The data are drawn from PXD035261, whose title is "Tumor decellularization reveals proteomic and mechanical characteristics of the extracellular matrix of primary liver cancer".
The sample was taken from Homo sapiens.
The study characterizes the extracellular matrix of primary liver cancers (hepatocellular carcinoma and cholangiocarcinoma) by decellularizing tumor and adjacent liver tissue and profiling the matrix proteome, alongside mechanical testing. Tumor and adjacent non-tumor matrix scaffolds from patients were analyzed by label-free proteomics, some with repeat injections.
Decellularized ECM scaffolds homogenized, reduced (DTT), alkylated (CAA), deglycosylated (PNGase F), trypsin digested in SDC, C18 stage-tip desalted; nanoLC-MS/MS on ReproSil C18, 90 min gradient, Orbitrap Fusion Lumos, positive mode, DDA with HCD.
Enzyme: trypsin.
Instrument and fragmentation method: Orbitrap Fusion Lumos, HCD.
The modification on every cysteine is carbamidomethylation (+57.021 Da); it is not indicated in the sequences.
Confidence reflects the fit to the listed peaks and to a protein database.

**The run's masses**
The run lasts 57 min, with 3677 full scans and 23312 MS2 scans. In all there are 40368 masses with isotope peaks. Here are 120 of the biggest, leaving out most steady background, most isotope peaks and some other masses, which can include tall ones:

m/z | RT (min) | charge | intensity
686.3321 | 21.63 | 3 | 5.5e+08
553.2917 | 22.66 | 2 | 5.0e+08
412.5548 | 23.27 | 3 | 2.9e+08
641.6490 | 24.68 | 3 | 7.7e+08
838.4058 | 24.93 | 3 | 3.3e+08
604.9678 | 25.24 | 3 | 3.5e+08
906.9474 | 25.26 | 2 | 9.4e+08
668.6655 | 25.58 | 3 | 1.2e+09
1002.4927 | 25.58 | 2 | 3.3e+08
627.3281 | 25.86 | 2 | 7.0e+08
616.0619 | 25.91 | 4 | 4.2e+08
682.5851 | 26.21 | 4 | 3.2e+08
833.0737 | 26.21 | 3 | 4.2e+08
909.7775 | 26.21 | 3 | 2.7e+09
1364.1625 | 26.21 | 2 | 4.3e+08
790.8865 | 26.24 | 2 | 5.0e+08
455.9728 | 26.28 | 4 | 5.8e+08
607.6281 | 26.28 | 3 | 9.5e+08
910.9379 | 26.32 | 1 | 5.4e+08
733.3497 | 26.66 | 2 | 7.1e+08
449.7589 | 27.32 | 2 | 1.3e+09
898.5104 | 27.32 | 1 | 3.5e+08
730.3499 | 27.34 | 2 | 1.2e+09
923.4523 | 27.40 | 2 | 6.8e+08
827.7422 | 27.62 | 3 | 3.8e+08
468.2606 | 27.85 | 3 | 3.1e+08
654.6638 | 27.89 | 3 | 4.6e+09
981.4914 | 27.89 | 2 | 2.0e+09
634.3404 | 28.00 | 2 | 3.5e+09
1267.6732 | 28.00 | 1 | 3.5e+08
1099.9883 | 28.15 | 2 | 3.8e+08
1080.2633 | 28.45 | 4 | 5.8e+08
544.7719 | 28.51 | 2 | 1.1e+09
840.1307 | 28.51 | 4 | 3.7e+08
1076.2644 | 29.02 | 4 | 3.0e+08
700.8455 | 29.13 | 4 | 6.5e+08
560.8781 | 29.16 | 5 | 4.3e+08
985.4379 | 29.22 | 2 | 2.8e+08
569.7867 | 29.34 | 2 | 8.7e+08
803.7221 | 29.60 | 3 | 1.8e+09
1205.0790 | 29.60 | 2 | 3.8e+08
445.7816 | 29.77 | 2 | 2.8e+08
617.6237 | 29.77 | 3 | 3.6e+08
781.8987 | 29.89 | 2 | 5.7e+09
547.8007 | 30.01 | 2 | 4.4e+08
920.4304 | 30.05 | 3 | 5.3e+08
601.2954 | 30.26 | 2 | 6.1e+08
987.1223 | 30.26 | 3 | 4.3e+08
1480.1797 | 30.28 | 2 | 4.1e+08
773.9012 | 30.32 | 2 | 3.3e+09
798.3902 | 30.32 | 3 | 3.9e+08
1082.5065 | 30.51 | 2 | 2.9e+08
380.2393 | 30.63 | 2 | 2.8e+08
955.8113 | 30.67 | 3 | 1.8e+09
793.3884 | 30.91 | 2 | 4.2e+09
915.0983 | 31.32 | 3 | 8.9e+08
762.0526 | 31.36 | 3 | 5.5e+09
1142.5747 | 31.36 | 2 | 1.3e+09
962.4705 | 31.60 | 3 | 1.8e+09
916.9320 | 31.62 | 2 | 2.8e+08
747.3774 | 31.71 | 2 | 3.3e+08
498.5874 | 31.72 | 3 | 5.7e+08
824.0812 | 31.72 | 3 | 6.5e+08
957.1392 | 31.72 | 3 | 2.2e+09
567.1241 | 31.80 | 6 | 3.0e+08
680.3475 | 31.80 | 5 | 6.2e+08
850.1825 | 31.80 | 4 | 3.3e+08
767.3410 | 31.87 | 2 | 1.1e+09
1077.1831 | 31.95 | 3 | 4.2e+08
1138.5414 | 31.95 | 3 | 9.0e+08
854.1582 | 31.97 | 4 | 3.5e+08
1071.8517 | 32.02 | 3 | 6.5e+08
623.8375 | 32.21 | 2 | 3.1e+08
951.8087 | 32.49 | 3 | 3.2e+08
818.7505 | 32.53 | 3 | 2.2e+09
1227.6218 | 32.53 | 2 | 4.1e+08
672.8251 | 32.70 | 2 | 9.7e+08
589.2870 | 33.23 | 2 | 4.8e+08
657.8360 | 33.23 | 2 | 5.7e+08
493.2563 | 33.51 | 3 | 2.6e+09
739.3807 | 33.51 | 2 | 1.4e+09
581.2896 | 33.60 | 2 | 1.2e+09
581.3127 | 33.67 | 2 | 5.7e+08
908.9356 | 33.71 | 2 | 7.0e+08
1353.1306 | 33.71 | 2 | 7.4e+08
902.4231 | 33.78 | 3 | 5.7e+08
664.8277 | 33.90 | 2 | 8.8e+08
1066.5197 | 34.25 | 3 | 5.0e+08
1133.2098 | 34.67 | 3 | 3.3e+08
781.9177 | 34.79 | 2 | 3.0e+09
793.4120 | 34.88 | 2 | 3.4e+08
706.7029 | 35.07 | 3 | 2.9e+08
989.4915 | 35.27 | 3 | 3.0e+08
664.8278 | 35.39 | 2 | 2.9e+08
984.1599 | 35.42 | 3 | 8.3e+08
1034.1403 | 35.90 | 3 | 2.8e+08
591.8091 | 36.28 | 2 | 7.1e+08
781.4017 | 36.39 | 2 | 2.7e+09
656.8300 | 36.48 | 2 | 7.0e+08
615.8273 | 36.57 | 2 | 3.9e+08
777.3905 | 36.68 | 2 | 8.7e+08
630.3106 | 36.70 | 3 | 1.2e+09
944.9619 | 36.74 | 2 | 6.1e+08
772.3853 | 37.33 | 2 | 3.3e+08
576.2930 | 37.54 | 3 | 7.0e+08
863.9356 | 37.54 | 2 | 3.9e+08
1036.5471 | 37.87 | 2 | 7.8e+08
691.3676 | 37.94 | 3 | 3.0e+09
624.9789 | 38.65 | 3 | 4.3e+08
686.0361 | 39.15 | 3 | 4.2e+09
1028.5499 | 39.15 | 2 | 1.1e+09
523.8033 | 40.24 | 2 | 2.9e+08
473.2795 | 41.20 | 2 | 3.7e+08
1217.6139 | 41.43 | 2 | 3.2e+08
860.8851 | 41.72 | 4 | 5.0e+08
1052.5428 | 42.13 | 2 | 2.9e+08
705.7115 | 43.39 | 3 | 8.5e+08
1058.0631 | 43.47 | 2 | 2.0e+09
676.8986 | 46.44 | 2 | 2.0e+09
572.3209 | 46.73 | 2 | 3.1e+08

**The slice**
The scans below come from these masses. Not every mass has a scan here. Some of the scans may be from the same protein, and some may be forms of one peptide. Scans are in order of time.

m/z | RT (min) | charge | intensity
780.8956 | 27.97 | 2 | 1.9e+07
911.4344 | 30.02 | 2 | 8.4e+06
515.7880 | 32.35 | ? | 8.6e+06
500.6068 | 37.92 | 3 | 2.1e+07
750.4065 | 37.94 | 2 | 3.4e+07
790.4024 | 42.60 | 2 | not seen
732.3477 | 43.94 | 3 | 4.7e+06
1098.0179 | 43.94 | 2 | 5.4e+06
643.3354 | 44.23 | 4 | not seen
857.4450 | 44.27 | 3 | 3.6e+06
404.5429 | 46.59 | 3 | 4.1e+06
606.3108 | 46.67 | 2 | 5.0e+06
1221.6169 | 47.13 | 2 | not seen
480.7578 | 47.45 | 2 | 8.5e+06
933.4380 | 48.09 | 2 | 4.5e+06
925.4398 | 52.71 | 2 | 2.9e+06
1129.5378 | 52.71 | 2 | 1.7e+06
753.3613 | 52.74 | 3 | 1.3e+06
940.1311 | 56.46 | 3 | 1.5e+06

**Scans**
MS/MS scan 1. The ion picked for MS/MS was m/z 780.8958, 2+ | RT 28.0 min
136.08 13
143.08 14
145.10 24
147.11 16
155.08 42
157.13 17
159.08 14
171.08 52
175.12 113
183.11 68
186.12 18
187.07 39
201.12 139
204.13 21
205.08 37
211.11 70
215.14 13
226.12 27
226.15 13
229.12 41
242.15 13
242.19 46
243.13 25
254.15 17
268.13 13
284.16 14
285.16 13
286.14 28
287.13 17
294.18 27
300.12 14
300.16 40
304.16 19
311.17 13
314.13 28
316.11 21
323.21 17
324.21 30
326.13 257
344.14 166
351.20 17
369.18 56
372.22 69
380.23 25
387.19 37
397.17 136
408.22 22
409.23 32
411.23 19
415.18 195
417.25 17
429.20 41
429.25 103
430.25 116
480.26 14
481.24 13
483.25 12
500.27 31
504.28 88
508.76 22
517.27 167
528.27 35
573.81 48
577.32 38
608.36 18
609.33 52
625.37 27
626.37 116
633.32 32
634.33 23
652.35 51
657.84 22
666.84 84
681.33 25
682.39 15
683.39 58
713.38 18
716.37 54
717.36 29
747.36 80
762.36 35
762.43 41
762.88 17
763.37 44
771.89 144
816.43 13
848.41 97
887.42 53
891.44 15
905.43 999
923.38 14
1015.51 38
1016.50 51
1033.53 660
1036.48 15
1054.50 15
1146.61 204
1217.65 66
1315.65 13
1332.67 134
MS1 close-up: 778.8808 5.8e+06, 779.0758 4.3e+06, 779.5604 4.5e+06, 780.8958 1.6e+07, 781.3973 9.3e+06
Annotation: 175.12: y1+ | 304.16: y2+ | 417.25: y3+ | 504.28: y4+ | 633.32: y5+ | 747.36: y6+ | 848.41: y7+ | 905.43: y8+ | 1033.53: y9+ | 517.27: y9++ | 1146.61: y10+ | 573.81: y10++ | 1217.65: y11+ | 609.33: y11++ | 1332.67: y12+ | 666.84: y12++ | 716.37: y13++ | 229.12: b2+ | 344.14: b3+ | 415.18: b4+ | 528.27: b5+ | 713.38: b7+ | 287.13: y2-NH3+ | 887.42: y8-H2O+ | 1015.51: y9-H2O+ | 1016.50: y9-NH3+ | 508.76: y9-NH3++ | 1315.65: y12-NH3+ | 657.84: y12-H2O++ | 211.11: b2-H2O+ | 326.13: b3-H2O+ | 397.17: b4-H2O+ | 201.12: a2+ | 387.19: a4+ | 500.27: a5+ | 771.89: precursor-H2O++ | 159.08: int GT | 186.12: int KG | 187.07: int DA | 215.14: int LE-CO | 242.19: int LK | 243.13: int LE | 286.14: int VDA | 300.16: int DAL
Best candidate: EVDALKGTNESLER
Certainty: 0.99
Not ruled out: none
From: Vimentin (VIM, P08670)

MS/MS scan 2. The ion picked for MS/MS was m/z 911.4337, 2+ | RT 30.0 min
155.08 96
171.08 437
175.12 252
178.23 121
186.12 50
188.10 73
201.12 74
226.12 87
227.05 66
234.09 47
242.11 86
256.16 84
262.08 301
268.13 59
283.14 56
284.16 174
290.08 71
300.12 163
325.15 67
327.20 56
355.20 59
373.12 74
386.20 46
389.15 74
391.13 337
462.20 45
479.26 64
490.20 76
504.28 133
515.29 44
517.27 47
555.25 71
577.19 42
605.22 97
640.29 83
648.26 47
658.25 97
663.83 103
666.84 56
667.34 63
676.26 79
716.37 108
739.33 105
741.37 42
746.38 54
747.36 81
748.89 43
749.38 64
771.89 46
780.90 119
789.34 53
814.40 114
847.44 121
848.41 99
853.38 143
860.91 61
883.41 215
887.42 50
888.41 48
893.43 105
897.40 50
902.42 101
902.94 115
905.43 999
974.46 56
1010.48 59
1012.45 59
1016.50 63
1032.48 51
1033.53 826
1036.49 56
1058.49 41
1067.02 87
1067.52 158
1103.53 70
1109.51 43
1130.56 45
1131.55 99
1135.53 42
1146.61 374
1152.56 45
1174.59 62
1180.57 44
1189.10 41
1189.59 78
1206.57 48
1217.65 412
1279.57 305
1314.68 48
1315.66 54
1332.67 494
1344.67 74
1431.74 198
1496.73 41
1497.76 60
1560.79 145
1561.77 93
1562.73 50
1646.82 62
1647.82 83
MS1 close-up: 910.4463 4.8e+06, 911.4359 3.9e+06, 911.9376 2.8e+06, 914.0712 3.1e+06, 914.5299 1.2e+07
Compared with scan 1, the neutral mass is about 261.08 Da heavier. The peaks in common include that scan's y8+, y9+, y9++, y10+, y11+, y12+, y12++ and y13++. Moved by the same mass: scan 1's b2+ to 490.20 (b4+ here), b3+ to 605.22 (b5+ here), b4+ to 676.26 (b6+ here), b5+ to 789.34 (b7+ here), b7+ to 974.46 (b9+ here).
Annotation: 175.12: y1+ | 504.28: y4+ | 747.36: y6+ | 848.41: y7+ | 905.43: y8+ | 1033.53: y9+ | 517.27: y9++ | 1146.61: y10+ | 1217.65: y11+ | 1332.67: y12+ | 666.84: y12++ | 1431.74: y13+ | 716.37: y13++ | 1560.79: y14+ | 780.90: y14++ | 860.91: y15++ | 262.08: b2+ | 391.13: b3+ | 490.20: b4+ | 605.22: b5+ | 676.26: b6+ | 789.34: b7+ | 974.46: b9+ | 887.42: y8-H2O+ | 888.41: y8-NH3+ | 1016.50: y9-NH3+ | 1315.66: y12-NH3+ | 771.89: y14-H2O++ | 373.12: b3-H2O+ | 658.25: b6-H2O+ | 234.09: a2+ | 462.20: a4+ | 648.26: a6+ | 902.42: precursor-H2O++ | 186.12: int KG | 201.12: int SL | 290.08: int CE | 389.15: int CEV | 667.34: y12++ isotope
Best candidate: TCEVDALKGTNESLER
Certainty: 0.99
Not ruled out: none
From: Vimentin (VIM, P08670)

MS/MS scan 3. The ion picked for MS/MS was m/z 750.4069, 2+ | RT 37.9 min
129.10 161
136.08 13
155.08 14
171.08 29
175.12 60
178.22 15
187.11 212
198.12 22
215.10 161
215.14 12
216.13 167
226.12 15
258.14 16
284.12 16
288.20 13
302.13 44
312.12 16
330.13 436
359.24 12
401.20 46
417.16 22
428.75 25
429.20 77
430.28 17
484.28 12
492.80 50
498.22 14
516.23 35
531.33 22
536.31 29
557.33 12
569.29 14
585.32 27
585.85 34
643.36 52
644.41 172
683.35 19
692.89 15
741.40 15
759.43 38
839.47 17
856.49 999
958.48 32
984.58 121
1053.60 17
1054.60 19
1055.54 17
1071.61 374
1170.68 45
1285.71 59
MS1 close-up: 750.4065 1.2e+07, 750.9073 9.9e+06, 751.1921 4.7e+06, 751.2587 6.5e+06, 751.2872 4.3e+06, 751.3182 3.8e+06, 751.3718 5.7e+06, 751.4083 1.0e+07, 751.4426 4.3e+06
Annotation: 175.12: y1+ | 288.20: y2+ | 359.24: y3+ | 430.28: y4+ | 531.33: y5+ | 644.41: y6+ | 759.43: y7+ | 856.49: y8+ | 428.75: y8++ | 984.58: y9+ | 492.80: y9++ | 1071.61: y10+ | 536.31: y10++ | 1170.68: y11+ | 585.85: y11++ | 1285.71: y12+ | 643.36: y12++ | 692.89: y13++ | 215.10: b2+ | 330.13: b3+ | 429.20: b4+ | 516.23: b5+ | 839.47: y8-NH3+ | 484.28: y9-NH3++ | 1053.60: y10-H2O+ | 1054.60: y10-NH3+ | 312.12: b3-H2O+ | 498.22: b5-H2O+ | 187.11: a2+ | 302.13: a3+ | 401.20: a4+ | 741.40: precursor-H2O++ | 198.12: int SK-H2O | 215.14: int LT | 216.13: int SK | 569.29: int PDLTAA
Best candidate: DVDVSKPDLTAALR
Certainty: 0.99
Not ruled out: none
From: Vimentin (VIM, P08670)

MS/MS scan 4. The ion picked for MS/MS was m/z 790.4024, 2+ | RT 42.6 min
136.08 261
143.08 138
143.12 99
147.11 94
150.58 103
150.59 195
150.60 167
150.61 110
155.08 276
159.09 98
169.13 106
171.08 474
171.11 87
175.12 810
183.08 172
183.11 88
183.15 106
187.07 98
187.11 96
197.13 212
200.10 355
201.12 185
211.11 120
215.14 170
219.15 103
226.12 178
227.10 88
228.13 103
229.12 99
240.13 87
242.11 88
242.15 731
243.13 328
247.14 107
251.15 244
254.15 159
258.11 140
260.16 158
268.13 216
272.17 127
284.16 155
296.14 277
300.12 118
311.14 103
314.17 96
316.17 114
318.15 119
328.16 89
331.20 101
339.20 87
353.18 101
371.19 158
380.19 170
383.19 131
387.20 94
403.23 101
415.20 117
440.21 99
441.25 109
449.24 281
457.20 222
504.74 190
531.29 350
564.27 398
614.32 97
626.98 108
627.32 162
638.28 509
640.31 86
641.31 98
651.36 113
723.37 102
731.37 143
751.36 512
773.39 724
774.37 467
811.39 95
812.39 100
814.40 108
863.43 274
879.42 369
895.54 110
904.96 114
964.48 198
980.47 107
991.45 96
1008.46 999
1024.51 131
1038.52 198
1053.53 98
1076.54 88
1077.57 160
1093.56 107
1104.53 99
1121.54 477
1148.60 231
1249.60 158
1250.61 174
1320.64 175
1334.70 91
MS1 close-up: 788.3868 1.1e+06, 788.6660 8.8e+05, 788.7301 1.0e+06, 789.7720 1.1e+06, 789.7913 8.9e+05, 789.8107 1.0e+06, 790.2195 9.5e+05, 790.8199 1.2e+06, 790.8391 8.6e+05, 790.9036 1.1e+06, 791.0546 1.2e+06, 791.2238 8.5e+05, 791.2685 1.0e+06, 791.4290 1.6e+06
Annotation: 260.16: y2+ | 331.20: y3+ | 251.15: b2+ | 380.19: b3+ | 638.28: b5+ | 751.36: b6+ | 879.42: b7+ | 440.21: b7++ | 1008.46: b8+ | 504.74: b8++ | 1121.54: b9+ | 1249.60: b10+ | 1320.64: b11+ | 242.15: y2-H2O+ | 243.13: y2-NH3+ | 314.17: y3-NH3+ | 441.25: y4-H2O+ | 723.37: a6+ | 980.47: a8+ | 1093.56: a9+ | 328.16: int QAQ | 353.18: int EIQ-H2O | 371.19: int EIQ | 1250.61: b10+ isotope
Best candidate: LHEEEIQELQAQI
Certainty: 0.99
Not ruled out: none
From: Vimentin (VIM, P08670)

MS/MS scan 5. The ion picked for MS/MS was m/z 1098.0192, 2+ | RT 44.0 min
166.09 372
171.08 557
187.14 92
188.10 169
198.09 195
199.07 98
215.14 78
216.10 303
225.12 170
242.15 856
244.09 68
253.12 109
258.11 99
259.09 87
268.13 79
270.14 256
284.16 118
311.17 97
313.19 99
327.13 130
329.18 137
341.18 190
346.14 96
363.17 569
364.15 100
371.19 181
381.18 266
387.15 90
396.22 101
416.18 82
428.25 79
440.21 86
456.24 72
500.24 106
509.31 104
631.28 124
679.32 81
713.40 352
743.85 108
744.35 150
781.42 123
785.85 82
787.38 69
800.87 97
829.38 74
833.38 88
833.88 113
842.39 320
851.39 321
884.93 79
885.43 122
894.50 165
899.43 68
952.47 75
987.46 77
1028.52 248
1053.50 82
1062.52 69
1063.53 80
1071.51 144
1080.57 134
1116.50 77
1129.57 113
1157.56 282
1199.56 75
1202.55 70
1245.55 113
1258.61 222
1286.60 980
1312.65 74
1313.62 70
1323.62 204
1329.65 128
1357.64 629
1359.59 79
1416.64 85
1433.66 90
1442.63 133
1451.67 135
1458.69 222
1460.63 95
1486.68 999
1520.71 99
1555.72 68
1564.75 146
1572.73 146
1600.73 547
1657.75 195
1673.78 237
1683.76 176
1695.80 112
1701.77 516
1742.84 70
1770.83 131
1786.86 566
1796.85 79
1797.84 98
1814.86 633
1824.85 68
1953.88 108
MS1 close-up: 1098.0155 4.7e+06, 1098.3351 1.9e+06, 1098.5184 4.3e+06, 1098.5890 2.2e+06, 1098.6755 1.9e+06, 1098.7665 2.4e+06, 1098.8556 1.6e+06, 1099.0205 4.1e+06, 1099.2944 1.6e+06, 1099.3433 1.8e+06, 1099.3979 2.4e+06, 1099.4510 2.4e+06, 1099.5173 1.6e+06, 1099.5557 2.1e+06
Annotation: 166.09: y1+ | 253.12: y2+ | 381.18: y3+ | 1323.62: y11+ | 1451.67: y12+ | 1564.75: y13+ | 1695.80: y14+ | 1824.85: y15+ | 1953.88: y16+ | 242.15: b2+ | 371.19: b3+ | 500.24: b4+ | 631.28: b5+ | 1028.52: b8+ | 1157.56: b9+ | 1286.60: b10+ | 1357.64: b11+ | 679.32: b11++ | 1486.68: b12+ | 743.85: b12++ | 1600.73: b13+ | 800.87: b13++ | 1701.77: b14+ | 851.39: b14++ | 1814.86: b15+ | 363.17: y3-H2O+ | 364.15: y3-NH3+ | 1433.66: y12-H2O+ | 225.12: b2-NH3+ | 1683.76: b14-H2O+ | 842.39: b14-H2O++ | 1796.85: b15-H2O+ | 1797.84: b15-NH3+ | 1129.57: a9+ | 1258.61: a10+ | 1329.65: a11+ | 1458.69: a12+ | 1572.73: a13+ | 1673.78: a14+ | 1786.86: a15+ | 187.14: int TL-CO | 188.10: int NT-CO | 198.09: int NT-H2O | 215.14: int TL | 216.10: int NT | 244.09: int EN | 258.11: int QE | 259.09: int EE | 311.17: int NTL-H2O | 329.18: int NTL | 387.15: int QEE | 416.18: int AENT | 744.35: b12++ isotope
Best candidate: LQEEMLQREEAENTLQSF
Certainty: 0.99
Not ruled out: none
From: Vimentin (VIM, P08670)

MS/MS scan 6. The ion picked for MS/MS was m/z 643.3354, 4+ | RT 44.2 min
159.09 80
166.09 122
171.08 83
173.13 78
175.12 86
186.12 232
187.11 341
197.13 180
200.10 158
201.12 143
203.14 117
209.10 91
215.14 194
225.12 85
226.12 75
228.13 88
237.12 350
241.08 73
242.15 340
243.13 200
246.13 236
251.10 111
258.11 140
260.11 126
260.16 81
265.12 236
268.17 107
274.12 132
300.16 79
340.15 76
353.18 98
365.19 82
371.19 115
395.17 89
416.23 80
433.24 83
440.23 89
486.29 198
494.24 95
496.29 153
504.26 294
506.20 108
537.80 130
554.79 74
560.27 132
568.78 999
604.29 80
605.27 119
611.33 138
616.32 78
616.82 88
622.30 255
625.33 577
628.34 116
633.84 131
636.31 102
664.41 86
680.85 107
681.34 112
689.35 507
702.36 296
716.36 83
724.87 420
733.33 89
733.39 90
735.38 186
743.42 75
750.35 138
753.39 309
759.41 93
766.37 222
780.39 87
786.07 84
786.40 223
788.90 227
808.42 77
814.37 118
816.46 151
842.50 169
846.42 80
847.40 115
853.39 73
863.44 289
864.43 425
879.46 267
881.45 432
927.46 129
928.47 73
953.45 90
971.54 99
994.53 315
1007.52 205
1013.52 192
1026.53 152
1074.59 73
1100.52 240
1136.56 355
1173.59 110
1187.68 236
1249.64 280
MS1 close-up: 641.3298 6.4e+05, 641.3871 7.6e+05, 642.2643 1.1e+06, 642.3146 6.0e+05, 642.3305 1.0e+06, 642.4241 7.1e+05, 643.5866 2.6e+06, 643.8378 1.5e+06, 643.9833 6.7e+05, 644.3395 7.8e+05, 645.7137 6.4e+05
Annotation: 260.16: y2+ | 496.29: y4+ | 753.39: y6+ | 881.45: y7+ | 994.53: y8+ | 766.37: b6+ | 879.46: b7+ | 440.23: b7++ | 1007.52: b8+ | 504.26: b8++ | 1136.56: b9+ | 568.78: b9++ | 1249.64: b10+ | 625.33: b10++ | 689.35: b11++ | 724.87: b12++ | 788.90: b13++ | 242.15: y2-H2O+ | 243.13: y2-NH3+ | 735.38: y6-H2O+ | 863.44: y7-H2O+ | 864.43: y7-NH3+ | 560.27: b9-NH3++ | 616.32: b10-H2O++ | 616.82: b10-NH3++ | 680.85: b11-NH3++ | 716.36: b12-NH3++ | 780.39: b13-NH3++ | 200.10: int QA | 228.13: int VQ | 258.11: int QE | 353.18: int EIQ-H2O | 365.19: int QHV | 371.19: int EIQ | 395.17: int EQH | 494.24: int EQHV | 681.34: b11-NH3++ isotope
Best candidate: KLHEEEIQELQAQIQEQHVQI
Certainty: 0.99
Not ruled out: none
From: Vimentin (VIM, P08670)

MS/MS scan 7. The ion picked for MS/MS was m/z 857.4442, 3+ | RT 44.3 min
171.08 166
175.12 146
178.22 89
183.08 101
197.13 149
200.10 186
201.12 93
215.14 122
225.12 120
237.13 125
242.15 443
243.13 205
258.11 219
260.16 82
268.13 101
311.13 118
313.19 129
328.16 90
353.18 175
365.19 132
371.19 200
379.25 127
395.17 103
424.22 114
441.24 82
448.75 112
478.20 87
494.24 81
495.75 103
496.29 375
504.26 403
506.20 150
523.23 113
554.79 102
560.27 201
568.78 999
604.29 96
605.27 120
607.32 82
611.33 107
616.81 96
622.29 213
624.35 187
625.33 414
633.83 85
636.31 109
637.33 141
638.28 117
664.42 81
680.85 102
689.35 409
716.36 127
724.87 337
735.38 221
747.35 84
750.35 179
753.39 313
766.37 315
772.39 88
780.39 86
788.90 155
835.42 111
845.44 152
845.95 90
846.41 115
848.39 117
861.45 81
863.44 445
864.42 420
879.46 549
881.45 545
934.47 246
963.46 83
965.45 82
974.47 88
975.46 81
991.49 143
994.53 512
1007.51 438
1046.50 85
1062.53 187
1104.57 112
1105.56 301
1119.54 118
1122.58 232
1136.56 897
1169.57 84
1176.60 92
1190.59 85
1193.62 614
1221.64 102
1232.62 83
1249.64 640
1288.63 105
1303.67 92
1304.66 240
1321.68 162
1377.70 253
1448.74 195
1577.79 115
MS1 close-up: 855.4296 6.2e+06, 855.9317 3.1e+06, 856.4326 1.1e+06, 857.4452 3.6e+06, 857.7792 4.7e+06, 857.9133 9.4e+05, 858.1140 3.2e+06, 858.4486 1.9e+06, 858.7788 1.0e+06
The same neutral mass as scan 6, in a different charge state and at about the same time. Recurring here: that scan's b11++, b12++, b13++, y2+, y4+, y6+, y7+ and y8+.
Annotation: 260.16: y2+ | 496.29: y4+ | 624.35: y5+ | 753.39: y6+ | 881.45: y7+ | 994.53: y8+ | 1122.58: y9+ | 1193.62: y10+ | 1321.68: y11+ | 379.25: b3+ | 637.33: b5+ | 766.37: b6+ | 879.46: b7+ | 1007.51: b8+ | 504.26: b8++ | 1136.56: b9+ | 568.78: b9++ | 1249.64: b10+ | 625.33: b10++ | 1377.70: b11+ | 689.35: b11++ | 1448.74: b12+ | 724.87: b12++ | 788.90: b13++ | 845.44: b14++ | 242.15: y2-H2O+ | 243.13: y2-NH3+ | 607.32: y5-NH3+ | 735.38: y6-H2O+ | 863.44: y7-H2O+ | 864.42: y7-NH3+ | 1104.57: y9-H2O+ | 1105.56: y9-NH3+ | 1176.60: y10-NH3+ | 1303.67: y11-H2O+ | 1304.66: y11-NH3+ | 861.45: b7-H2O+ | 495.75: b8-NH3++ | 1119.54: b9-NH3+ | 560.27: b9-NH3++ | 1232.62: b10-NH3+ | 616.81: b10-NH3++ | 680.85: b11-NH3++ | 716.36: b12-NH3++ | 780.39: b13-NH3++ | 1221.64: a10+ | 200.10: int QA | 237.13: int HV | 258.11: int QE | 313.19: int LQA | 328.16: int QAQ | 353.18: int EIQ-H2O | 365.19: int QHV | 371.19: int EIQ | 395.17: int EQH | 441.24: int LQAQ | 494.24: int EQHV | 523.23: int QEQH
Best candidate: KLHEEEIQELQAQIQEQHVQI
Certainty: 0.99
Not ruled out: none
From: Vimentin (VIM, P08670)

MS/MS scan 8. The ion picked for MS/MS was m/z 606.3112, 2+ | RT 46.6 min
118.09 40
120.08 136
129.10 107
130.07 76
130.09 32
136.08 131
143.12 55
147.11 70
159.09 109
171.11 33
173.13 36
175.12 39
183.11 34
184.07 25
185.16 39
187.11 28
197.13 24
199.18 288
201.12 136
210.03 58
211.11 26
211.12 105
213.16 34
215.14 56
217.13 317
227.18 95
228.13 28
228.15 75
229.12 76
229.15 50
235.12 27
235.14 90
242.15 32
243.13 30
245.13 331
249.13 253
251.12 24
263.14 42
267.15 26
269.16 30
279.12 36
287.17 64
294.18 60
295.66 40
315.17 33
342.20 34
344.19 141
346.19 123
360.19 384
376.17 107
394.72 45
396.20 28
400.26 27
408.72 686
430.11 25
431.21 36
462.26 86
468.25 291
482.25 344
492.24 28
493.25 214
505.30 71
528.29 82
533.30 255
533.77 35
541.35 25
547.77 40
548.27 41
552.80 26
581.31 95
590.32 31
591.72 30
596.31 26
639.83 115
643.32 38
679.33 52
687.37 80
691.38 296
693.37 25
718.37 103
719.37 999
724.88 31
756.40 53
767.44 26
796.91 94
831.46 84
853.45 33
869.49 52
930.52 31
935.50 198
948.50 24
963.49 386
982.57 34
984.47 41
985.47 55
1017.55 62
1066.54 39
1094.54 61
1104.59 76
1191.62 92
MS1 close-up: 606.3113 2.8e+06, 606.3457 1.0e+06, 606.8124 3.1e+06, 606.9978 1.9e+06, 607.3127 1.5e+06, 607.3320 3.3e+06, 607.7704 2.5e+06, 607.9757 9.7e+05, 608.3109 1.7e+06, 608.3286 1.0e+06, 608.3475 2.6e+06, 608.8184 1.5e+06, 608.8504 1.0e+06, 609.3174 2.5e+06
Annotation: 118.09: y1+ | 249.13: y2+ | 396.20: y3+ | 493.25: y4+ | 679.33: y5+ | 984.47: y8+ | 228.15: b2+ | 462.26: b4+ | 533.30: b5+ | 267.15: b5++ | 719.37: b6+ | 360.19: b6++ | 408.72: b7++ | 963.49: b8+ | 482.25: b8++ | 1094.54: b9+ | 547.77: b9++ | 211.12: b2-NH3+ | 505.30: a5+ | 691.38: a6+ | 935.50: a8+ | 1066.54: a9+ | 217.13: int PF-CO | 235.12: int PH | 245.13: int PF | 251.12: int FM-CO | 279.12: int FM | 376.17: int PFM | 431.21: int WPF | 492.24: int PHAW | 120.08: F immonium | 159.09: W immonium | 548.27: b9++ isotope
Best candidate: ARPHAWPFMV
Certainty: 0.99
Not ruled out: none
From: Neutrophil elastase (ELANE, P08246)

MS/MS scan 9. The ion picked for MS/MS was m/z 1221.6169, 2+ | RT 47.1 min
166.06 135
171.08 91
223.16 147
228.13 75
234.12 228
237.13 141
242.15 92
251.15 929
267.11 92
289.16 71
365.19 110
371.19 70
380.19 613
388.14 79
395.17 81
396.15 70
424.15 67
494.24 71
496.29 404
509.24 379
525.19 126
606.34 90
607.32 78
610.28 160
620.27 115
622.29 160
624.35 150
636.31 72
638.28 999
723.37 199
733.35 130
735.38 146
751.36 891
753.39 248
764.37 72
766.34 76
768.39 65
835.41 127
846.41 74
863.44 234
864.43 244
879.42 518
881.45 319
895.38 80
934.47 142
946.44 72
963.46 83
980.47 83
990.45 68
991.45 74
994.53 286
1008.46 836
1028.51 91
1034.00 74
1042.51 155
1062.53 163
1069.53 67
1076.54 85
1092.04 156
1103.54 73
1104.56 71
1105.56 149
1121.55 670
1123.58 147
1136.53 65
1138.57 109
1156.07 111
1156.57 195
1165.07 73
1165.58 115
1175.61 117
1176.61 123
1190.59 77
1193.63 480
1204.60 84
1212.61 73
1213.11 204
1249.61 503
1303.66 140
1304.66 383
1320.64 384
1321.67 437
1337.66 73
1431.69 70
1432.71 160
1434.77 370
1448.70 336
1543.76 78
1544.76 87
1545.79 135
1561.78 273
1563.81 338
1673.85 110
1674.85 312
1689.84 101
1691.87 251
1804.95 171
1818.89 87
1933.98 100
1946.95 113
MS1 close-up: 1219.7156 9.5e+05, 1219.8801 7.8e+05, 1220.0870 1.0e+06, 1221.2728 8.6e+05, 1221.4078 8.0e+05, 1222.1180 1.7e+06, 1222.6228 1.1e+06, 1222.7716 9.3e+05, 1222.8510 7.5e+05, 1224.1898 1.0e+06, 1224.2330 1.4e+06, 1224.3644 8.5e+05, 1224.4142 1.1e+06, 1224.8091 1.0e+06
Compared with scan 7, this peptide measures about 128.09 Da lighter. Recurring here: scan 7's y4+, y5+, y6+, y7+, y8+ and y10+. Shifted by that mass: that scan's b3+ to 251.15 (b2+ here), b5+ to 509.24 (b4+ here), b6+ to 638.28 (b5+ here), b7+ to 751.36 (b6+ here), b8+ to 879.42 (b7+ here).
Annotation: 496.29: y4+ | 624.35: y5+ | 753.39: y6+ | 881.45: y7+ | 994.53: y8+ | 1193.63: y10+ | 1434.77: y12+ | 1563.81: y13+ | 1691.87: y14+ | 1804.95: y15+ | 1165.07: y19++ | 251.15: b2+ | 380.19: b3+ | 509.24: b4+ | 638.28: b5+ | 751.36: b6+ | 879.42: b7+ | 1008.46: b8+ | 1121.55: b9+ | 1249.61: b10+ | 1320.64: b11+ | 1448.70: b12+ | 1561.78: b13+ | 1689.84: b14+ | 1818.89: b15+ | 1946.95: b16+ | 1042.51: b17++ | 1092.04: b18++ | 1156.07: b19++ | 242.15: y2-H2O+ | 607.32: y5-NH3+ | 735.38: y6-H2O+ | 863.44: y7-H2O+ | 864.43: y7-NH3+ | 1105.56: y9-NH3+ | 1175.61: y10-H2O+ | 1176.61: y10-NH3+ | 1303.66: y11-H2O+ | 1304.66: y11-NH3+ | 1673.85: y14-H2O+ | 1674.85: y14-NH3+ | 1156.57: y19-NH3++ | 620.27: b5-H2O+ | 733.35: b6-H2O+ | 990.45: b8-H2O+ | 1103.54: b9-H2O+ | 1431.69: b12-NH3+ | 1544.76: b13-NH3+ | 1034.00: b17-NH3++ | 223.16: a2+ | 610.28: a5+ | 723.37: a6+ | 980.47: a8+ | 1212.61: precursor-H2O++ | 1213.11: precursor-NH3++ | 228.13: int VQ | 237.13: int HV | 267.11: int HE | 365.19: int QHV | 371.19: int EIQ | 388.14: int EEE | 395.17: int EQH | 396.15: int HEE | 494.24: int EQHV | 525.19: int HEEE | 991.45: b8-H2O+ isotope | 1165.58: y19++ isotope
Best candidate: LHEEEIQELQAQIQEQHVQI
Certainty: 0.99
Not ruled out: none
From: Vimentin (VIM, P08670)

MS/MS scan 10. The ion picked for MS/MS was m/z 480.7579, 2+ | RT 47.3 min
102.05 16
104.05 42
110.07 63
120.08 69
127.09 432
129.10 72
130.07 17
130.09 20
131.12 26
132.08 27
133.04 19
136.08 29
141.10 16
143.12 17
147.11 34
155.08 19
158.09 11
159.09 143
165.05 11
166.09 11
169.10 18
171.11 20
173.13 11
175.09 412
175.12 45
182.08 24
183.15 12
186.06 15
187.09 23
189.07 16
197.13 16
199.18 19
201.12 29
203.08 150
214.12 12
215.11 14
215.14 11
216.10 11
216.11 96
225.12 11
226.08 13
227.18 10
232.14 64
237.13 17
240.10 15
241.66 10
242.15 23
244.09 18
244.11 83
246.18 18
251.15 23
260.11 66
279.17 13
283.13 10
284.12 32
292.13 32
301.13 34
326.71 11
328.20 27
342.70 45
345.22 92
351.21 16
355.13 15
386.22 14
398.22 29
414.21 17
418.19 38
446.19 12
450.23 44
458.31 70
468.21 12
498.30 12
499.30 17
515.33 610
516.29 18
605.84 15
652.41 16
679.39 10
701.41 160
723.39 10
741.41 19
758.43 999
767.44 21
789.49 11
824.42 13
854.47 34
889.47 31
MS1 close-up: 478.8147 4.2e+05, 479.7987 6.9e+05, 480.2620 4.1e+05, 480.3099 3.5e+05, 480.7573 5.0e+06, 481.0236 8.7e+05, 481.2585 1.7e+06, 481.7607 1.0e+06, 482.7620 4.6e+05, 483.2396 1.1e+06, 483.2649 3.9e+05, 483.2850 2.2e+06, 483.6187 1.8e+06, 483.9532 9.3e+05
Annotation: 175.12: y1+ | 232.14: y2+ | 345.22: y3+ | 458.31: y4+ | 515.33: y5+ | 701.41: y6+ | 351.21: y6++ | 758.43: y7+ | 889.47: y8+ | 203.08: b2+ | 260.11: b3+ | 446.19: b4+ | 158.09: y1-NH3+ | 215.11: y2-NH3+ | 328.20: y3-NH3+ | 498.30: y5-NH3+ | 342.70: y6-NH3++ | 741.41: y7-NH3+ | 175.09: a2+ | 418.19: a4+ | 143.12: int GL-CO | 171.11: int GL | 189.07: int MG | 199.18: int LL-CO | 216.11: int GW-CO | 227.18: int LL | 244.11: int GW | 301.13: int GWG | 414.21: int GWGL | 104.05: M immonium | 159.09: W immonium
Best candidate: AMGWGLLGR
Certainty: 0.99
Not ruled out: none
From: Neutrophil elastase (ELANE, P08246)

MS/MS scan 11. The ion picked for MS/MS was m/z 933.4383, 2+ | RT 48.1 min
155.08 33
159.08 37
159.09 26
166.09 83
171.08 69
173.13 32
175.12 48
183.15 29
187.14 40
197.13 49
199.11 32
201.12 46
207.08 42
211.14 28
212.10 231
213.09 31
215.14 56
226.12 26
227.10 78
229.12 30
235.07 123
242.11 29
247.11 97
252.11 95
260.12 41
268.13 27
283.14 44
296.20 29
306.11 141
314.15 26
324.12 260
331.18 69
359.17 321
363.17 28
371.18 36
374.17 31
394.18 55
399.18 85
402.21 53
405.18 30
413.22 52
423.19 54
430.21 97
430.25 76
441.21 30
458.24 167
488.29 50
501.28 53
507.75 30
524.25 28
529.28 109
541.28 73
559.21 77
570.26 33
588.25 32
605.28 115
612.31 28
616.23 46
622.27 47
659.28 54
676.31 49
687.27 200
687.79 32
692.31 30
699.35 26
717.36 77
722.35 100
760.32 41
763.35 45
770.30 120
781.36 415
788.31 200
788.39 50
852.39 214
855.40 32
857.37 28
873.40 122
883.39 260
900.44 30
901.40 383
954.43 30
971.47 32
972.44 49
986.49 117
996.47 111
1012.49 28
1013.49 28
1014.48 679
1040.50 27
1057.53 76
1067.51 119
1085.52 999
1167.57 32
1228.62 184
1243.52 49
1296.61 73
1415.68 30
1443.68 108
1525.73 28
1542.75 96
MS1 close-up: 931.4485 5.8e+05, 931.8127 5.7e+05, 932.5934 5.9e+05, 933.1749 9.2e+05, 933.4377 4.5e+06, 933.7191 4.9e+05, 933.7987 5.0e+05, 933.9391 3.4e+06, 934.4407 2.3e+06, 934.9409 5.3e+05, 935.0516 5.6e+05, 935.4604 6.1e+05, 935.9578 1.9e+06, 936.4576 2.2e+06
Annotation: 324.12: y3+ | 423.19: y4+ | 570.26: y5+ | 781.36: y7+ | 852.39: y8+ | 252.11: b3+ | 399.18: b4+ | 559.21: b5+ | 616.23: b6+ | 687.27: b7+ | 788.31: b8+ | 901.40: b9+ | 1014.48: b10+ | 507.75: b10++ | 1085.52: b11+ | 1296.61: b13+ | 1443.68: b14+ | 722.35: b14++ | 1542.75: b15+ | 159.08: y2-H2O+ | 260.12: y3-CH4SO+ | 306.11: y3-H2O+ | 405.18: y4-H2O+ | 717.36: y7-CH4SO+ | 763.35: y7-H2O+ | 788.39: y8-CH4SO+ | 770.30: b8-H2O+ | 883.39: b9-H2O+ | 996.47: b10-H2O+ | 1067.51: b11-H2O+ | 1525.73: b15-NH3+ | 371.18: a4+ | 760.32: a8+ | 873.40: a9+ | 986.49: a10+ | 1057.53: a11+ | 1415.68: a14+ | 187.14: int TL-CO | 197.13: int TL-H2O | 207.08: int M(+15.99)S-CO | 212.10: int PN | 215.14: int TL | 235.07: int M(+15.99)S | 247.11: int VM(+15.99) | 283.14: int APN | 359.17: int PNF | 394.18: int FVM(+15.99) | 430.21: int APNF | 458.24: int PNFV | 605.28: int PNFVM(+15.99) | 692.31: int PNFVM(+15.99)S
Best candidate: GGHFCGATLIAPNFVM(+15.99)SA
Certainty: 0.99
Not ruled out: none
From: Neutrophil elastase (ELANE, P08246)

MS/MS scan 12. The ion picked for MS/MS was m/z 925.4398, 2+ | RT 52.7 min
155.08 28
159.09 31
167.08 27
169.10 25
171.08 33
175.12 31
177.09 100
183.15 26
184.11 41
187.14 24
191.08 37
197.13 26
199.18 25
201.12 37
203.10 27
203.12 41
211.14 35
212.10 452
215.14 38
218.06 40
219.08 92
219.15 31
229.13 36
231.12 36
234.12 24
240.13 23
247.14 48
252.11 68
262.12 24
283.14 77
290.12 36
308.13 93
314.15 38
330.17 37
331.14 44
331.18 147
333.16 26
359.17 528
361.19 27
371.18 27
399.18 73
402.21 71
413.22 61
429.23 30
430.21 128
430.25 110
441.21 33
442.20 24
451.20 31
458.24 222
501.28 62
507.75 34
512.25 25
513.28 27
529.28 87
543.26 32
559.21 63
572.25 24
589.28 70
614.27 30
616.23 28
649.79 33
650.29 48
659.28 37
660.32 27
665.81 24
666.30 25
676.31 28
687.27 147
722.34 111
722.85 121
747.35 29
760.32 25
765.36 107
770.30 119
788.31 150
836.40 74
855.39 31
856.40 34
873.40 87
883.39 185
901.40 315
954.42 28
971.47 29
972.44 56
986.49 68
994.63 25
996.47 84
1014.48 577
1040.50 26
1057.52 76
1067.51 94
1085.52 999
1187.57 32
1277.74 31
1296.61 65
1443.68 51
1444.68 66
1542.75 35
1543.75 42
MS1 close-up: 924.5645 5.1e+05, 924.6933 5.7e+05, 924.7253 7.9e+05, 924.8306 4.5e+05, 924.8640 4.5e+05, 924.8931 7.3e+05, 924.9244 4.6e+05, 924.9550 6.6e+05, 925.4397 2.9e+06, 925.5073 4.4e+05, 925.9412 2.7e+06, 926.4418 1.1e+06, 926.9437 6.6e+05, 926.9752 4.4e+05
Compared with scan 11, this peptide measures about 16.00 Da lighter. Recurring here: scan 11's b9+, b10+, b10++, b11+, b13+, b14+, b14++ and b15+. Shifted by that mass: that scan's y3+ to 308.13, y7+ to 765.36, y8+ to 836.40.
Annotation: 177.09: y2+ | 308.13: y3+ | 765.36: y7+ | 836.40: y8+ | 252.11: b3+ | 399.18: b4+ | 559.21: b5+ | 616.23: b6+ | 687.27: b7+ | 788.31: b8+ | 901.40: b9+ | 451.20: b9++ | 1014.48: b10+ | 507.75: b10++ | 1085.52: b11+ | 543.26: b11++ | 1296.61: b13+ | 1443.68: b14+ | 722.34: b14++ | 1542.75: b15+ | 290.12: y3-H2O+ | 650.29: y6-H2O+ | 747.35: y7-H2O+ | 770.30: b8-H2O+ | 883.39: b9-H2O+ | 442.20: b9-H2O++ | 996.47: b10-H2O+ | 1067.51: b11-H2O+ | 371.18: a4+ | 760.32: a8+ | 873.40: a9+ | 986.49: a10+ | 1057.52: a11+ | 169.10: int AP | 184.11: int PN-CO | 187.14: int TL-CO | 191.08: int MS-CO | 197.13: int TL-H2O | 203.12: int VM-CO | 212.10: int PN | 215.14: int TL | 218.06: int CG | 219.08: int MS | 219.15: int FV-CO | 231.12: int VM | 234.12: int NF-CO | 247.14: int FV | 262.12: int NF | 283.14: int APN | 359.17: int PNF | 361.19: int NFV | 430.21: int APNF | 458.24: int PNFV | 589.28: int PNFVM | 676.31: int PNFVMS | 722.85: b14++ isotope | 1444.68: b14+ isotope | 1543.75: b15+ isotope
Best candidate: GGHFCGATLIAPNFVMSA
Certainty: 0.99
Not ruled out: none
From: Neutrophil elastase (ELANE, P08246)

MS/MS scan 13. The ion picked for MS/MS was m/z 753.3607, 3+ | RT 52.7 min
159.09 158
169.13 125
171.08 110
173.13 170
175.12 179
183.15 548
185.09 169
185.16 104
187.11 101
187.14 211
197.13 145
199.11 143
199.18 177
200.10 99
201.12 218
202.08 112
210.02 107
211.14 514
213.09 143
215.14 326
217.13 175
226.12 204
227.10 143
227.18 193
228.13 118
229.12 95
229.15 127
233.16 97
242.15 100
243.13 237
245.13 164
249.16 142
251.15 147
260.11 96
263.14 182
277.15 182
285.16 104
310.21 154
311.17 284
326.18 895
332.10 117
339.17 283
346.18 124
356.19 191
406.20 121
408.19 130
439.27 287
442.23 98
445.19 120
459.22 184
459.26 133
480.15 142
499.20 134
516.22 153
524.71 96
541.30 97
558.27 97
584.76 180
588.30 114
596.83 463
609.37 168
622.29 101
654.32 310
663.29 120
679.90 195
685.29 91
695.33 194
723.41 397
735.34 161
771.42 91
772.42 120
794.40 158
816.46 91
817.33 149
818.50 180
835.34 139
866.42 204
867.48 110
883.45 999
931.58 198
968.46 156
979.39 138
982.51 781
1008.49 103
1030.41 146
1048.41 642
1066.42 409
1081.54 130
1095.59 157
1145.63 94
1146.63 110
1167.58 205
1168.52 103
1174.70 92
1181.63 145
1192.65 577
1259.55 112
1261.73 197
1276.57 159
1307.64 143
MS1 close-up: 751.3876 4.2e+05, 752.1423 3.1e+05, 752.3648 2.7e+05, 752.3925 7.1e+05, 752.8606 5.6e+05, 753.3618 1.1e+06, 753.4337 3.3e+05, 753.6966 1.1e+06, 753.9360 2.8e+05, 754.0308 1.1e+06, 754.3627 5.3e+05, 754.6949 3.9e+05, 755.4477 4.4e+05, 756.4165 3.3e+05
Annotation: 326.18: y3+ | 439.27: y4+ | 609.37: y6+ | 723.41: y7+ | 883.45: y8+ | 442.23: y8++ | 982.51: y9+ | 1095.59: y10+ | 1192.65: y11+ | 596.83: y11++ | 200.10: b2+ | 356.19: b4+ | 516.22: b5+ | 663.29: b6+ | 835.34: b8+ | 979.39: b10+ | 1066.42: b11+ | 1276.57: b13+ | 866.42: y8-NH3+ | 339.17: b4-NH3+ | 499.20: b5-NH3+ | 817.33: b8-H2O+ | 1048.41: b11-H2O+ | 228.13: int AGV | 285.16: int NGL | 310.21: int PLV | 332.10: int CNG | 445.19: int CNGL | 480.15: int CFGD
Best candidate: QAGVCFGDSGSPLVCNGLIHGI
Certainty: 0.99
Not ruled out: none
From: Neutrophil elastase (ELANE, P08246)

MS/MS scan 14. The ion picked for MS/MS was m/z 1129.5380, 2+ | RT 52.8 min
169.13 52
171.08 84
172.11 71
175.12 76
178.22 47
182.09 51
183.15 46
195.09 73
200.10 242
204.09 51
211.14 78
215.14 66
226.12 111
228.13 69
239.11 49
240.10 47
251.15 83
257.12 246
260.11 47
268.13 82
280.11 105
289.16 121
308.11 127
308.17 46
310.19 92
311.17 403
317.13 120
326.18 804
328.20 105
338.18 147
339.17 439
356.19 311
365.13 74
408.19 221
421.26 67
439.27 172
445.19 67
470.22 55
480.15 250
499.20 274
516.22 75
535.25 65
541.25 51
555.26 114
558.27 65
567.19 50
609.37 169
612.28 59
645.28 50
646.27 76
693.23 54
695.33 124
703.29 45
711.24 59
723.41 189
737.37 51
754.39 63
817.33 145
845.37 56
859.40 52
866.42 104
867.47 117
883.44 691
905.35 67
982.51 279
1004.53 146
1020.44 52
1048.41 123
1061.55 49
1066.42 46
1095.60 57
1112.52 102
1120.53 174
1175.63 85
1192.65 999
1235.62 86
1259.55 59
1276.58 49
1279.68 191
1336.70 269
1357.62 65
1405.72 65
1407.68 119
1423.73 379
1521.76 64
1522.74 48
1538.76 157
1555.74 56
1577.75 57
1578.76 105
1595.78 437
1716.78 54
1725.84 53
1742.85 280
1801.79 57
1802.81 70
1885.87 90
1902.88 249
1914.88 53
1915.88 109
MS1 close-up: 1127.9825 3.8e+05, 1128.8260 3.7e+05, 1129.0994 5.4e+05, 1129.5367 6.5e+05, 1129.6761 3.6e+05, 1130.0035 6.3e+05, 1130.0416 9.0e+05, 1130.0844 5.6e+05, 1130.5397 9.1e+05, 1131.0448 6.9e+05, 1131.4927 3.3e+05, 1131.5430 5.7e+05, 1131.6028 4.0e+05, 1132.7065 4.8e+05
Same neutral mass as scan 13, at another charge and at about the same time. The peaks in common include that scan's y3+, y4+, y6+, y7+, y8+, y9+, y10+ and y11+.
Annotation: 326.18: y3+ | 439.27: y4+ | 609.37: y6+ | 723.41: y7+ | 883.44: y8+ | 982.51: y9+ | 1095.60: y10+ | 1192.65: y11+ | 1279.68: y12+ | 1336.70: y13+ | 1423.73: y14+ | 1538.76: y15+ | 1595.78: y16+ | 1742.85: y17+ | 1902.88: y18+ | 200.10: b2+ | 257.12: b3+ | 356.19: b4+ | 516.22: b5+ | 1066.42: b11+ | 308.17: y3-H2O+ | 421.26: y4-H2O+ | 866.42: y8-NH3+ | 1175.63: y11-NH3+ | 1405.72: y14-H2O+ | 1578.76: y16-NH3+ | 1725.84: y17-NH3+ | 1885.87: y18-NH3+ | 182.09: b2-H2O+ | 239.11: b3-H2O+ | 240.10: b3-NH3+ | 338.18: b4-H2O+ | 339.17: b4-NH3+ | 499.20: b5-NH3+ | 645.28: b6-H2O+ | 646.27: b6-NH3+ | 703.29: b7-NH3+ | 817.33: b8-H2O+ | 905.35: b9-NH3+ | 1048.41: b11-H2O+ | 1357.62: b14-H2O+ | 1801.79: b18-H2O+ | 1914.88: b19-H2O+ | 172.11: a2+ | 328.20: a4+ | 1120.53: precursor-H2O++ | 183.15: int PL-CO | 195.09: int HG | 211.14: int PL | 228.13: int AGV | 251.15: int IH | 260.11: int VC | 280.11: int CF-CO | 308.11: int CF | 317.13: int GVC | 365.13: int CFG | 445.19: int CNGL | 480.15: int CFGD | 1802.81: b18-H2O+ isotope | 1915.88: b19-H2O+ isotope
Best candidate: QAGVCFGDSGSPLVCNGLIHGI
Certainty: 0.99
Not ruled out: none
From: Neutrophil elastase (ELANE, P08246)

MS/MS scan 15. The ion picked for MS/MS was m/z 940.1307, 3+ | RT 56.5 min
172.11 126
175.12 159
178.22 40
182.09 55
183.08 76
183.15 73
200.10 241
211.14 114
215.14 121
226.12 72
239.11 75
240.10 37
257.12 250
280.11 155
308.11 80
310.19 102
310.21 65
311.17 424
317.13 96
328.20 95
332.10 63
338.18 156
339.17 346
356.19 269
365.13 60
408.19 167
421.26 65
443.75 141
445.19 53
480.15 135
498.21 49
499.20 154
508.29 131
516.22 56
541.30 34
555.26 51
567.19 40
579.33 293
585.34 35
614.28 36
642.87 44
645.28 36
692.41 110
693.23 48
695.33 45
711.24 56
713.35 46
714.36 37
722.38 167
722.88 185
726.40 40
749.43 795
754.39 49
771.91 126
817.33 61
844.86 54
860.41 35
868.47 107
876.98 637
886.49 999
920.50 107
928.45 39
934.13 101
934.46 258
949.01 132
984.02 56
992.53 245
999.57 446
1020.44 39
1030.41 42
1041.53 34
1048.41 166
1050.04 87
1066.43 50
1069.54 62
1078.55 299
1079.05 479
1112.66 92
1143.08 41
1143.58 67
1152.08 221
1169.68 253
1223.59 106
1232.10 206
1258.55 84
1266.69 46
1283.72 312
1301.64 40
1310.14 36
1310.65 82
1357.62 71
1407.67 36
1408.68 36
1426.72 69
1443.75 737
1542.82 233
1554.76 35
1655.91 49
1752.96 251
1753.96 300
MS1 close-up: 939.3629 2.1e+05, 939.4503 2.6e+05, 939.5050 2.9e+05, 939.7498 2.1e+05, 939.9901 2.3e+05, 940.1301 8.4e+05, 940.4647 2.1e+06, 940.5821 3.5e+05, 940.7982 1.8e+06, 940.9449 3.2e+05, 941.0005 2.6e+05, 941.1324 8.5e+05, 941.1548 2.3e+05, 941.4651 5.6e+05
Relative to scan 14, the neutral mass is about 560.31 Da heavier. Shared peaks include scan 14's b2+, b3+, b4+, b5+ and b11+. Shifted by that mass: that scan's y3+ to 886.49 (y8+ here), y4+ to 999.57 (y9+ here), y6+ to 1169.68 (y11+ here), y7+ to 1283.72 (y12+ here), y8+ to 1443.75 (y13+ here).
Annotation: 175.12: y1+ | 421.26: y3+ | 508.29: y4+ | 579.33: y5+ | 692.41: y6+ | 749.43: y7+ | 886.49: y8+ | 443.75: y8++ | 999.57: y9+ | 1112.66: y10+ | 1169.68: y11+ | 585.34: y11++ | 1283.72: y12+ | 1443.75: y13+ | 722.38: y13++ | 1542.82: y14+ | 771.91: y14++ | 1655.91: y15+ | 1752.96: y16+ | 876.98: y16++ | 920.50: y17++ | 949.01: y18++ | 992.53: y19++ | 1050.04: y20++ | 1078.55: y21++ | 1152.08: y22++ | 1232.10: y23++ | 1310.14: y25++ | 200.10: b2+ | 257.12: b3+ | 356.19: b4+ | 516.22: b5+ | 1066.43: b11+ | 868.47: y8-H2O+ | 1266.69: y12-NH3+ | 1426.72: y13-NH3+ | 984.02: y19-NH3++ | 1041.53: y20-NH3++ | 1069.54: y21-H2O++ | 1143.08: y22-H2O++ | 1143.58: y22-NH3++ | 1223.59: y23-NH3++ | 1301.64: y25-NH3++ | 182.09: b2-H2O+ | 183.08: b2-NH3+ | 239.11: b3-H2O+ | 240.10: b3-NH3+ | 338.18: b4-H2O+ | 339.17: b4-NH3+ | 498.21: b5-H2O+ | 499.20: b5-NH3+ | 645.28: b6-H2O+ | 817.33: b8-H2O+ | 1048.41: b11-H2O+ | 1258.55: b13-H2O+ | 1357.62: b14-H2O+ | 172.11: a2+ | 328.20: a4+ | 934.13: precursor-H2O+++ | 934.46: precursor-NH3+++ | 183.15: int PL-CO | 211.14: int PL | 280.11: int CF-CO | 308.11: int CF | 310.21: int PLV | 317.13: int GVC | 332.10: int CNG | 365.13: int CFG | 445.19: int CNGL | 480.15: int CFGD | 722.88: y13++ isotope | 1079.05: y21++ isotope | 1310.65: y25++ isotope | 1753.96: y16+ isotope
Best candidate: QAGVCFGDSGSPLVCNGLIHGIASFVR
Certainty: 0.99
Not ruled out: none
From: Neutrophil elastase (ELANE, P08246)

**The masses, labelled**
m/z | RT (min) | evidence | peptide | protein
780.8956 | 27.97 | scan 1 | EVDALKGTNESLER | VIM
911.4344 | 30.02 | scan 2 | TCEVDALKGTNESLER | VIM
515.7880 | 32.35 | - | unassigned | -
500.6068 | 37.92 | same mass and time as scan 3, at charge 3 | DVDVSKPDLTAALR | VIM
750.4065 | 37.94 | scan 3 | DVDVSKPDLTAALR | VIM
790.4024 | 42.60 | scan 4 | LHEEEIQELQAQI | VIM
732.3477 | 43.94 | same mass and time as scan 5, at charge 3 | LQEEMLQREEAENTLQSF | VIM
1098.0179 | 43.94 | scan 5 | LQEEMLQREEAENTLQSF | VIM
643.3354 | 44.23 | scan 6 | KLHEEEIQELQAQIQEQHVQI | VIM
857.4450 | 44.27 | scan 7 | KLHEEEIQELQAQIQEQHVQI | VIM
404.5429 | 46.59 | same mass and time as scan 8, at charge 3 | ARPHAWPFMV | ELANE
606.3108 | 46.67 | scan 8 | ARPHAWPFMV | ELANE
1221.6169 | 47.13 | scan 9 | LHEEEIQELQAQIQEQHVQI | VIM
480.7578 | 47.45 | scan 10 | AMGWGLLGR | ELANE
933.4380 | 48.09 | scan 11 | GGHFCGATLIAPNFVM(+15.99)SA | ELANE
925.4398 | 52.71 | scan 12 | GGHFCGATLIAPNFVMSA | ELANE
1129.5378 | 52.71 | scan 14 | QAGVCFGDSGSPLVCNGLIHGI | ELANE
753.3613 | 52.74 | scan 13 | QAGVCFGDSGSPLVCNGLIHGI | ELANE
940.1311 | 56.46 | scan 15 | QAGVCFGDSGSPLVCNGLIHGIASFVR | ELANE

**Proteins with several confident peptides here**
- Scans 1, 2, 3, 4, 5, 6, 7 and 9: 7 peptides of Vimentin (VIM, P08670). These scans cover residues 189-206, 236-270 and 327-342 of its 466 residues.
- Scans 8, 10, 11, 12, 13, 14 and 15: 5 peptides of Neutrophil elastase (ELANE, P08246). These scans cover residues 36-45, 51-68, 153-161 and 194-220 of its 267 residues.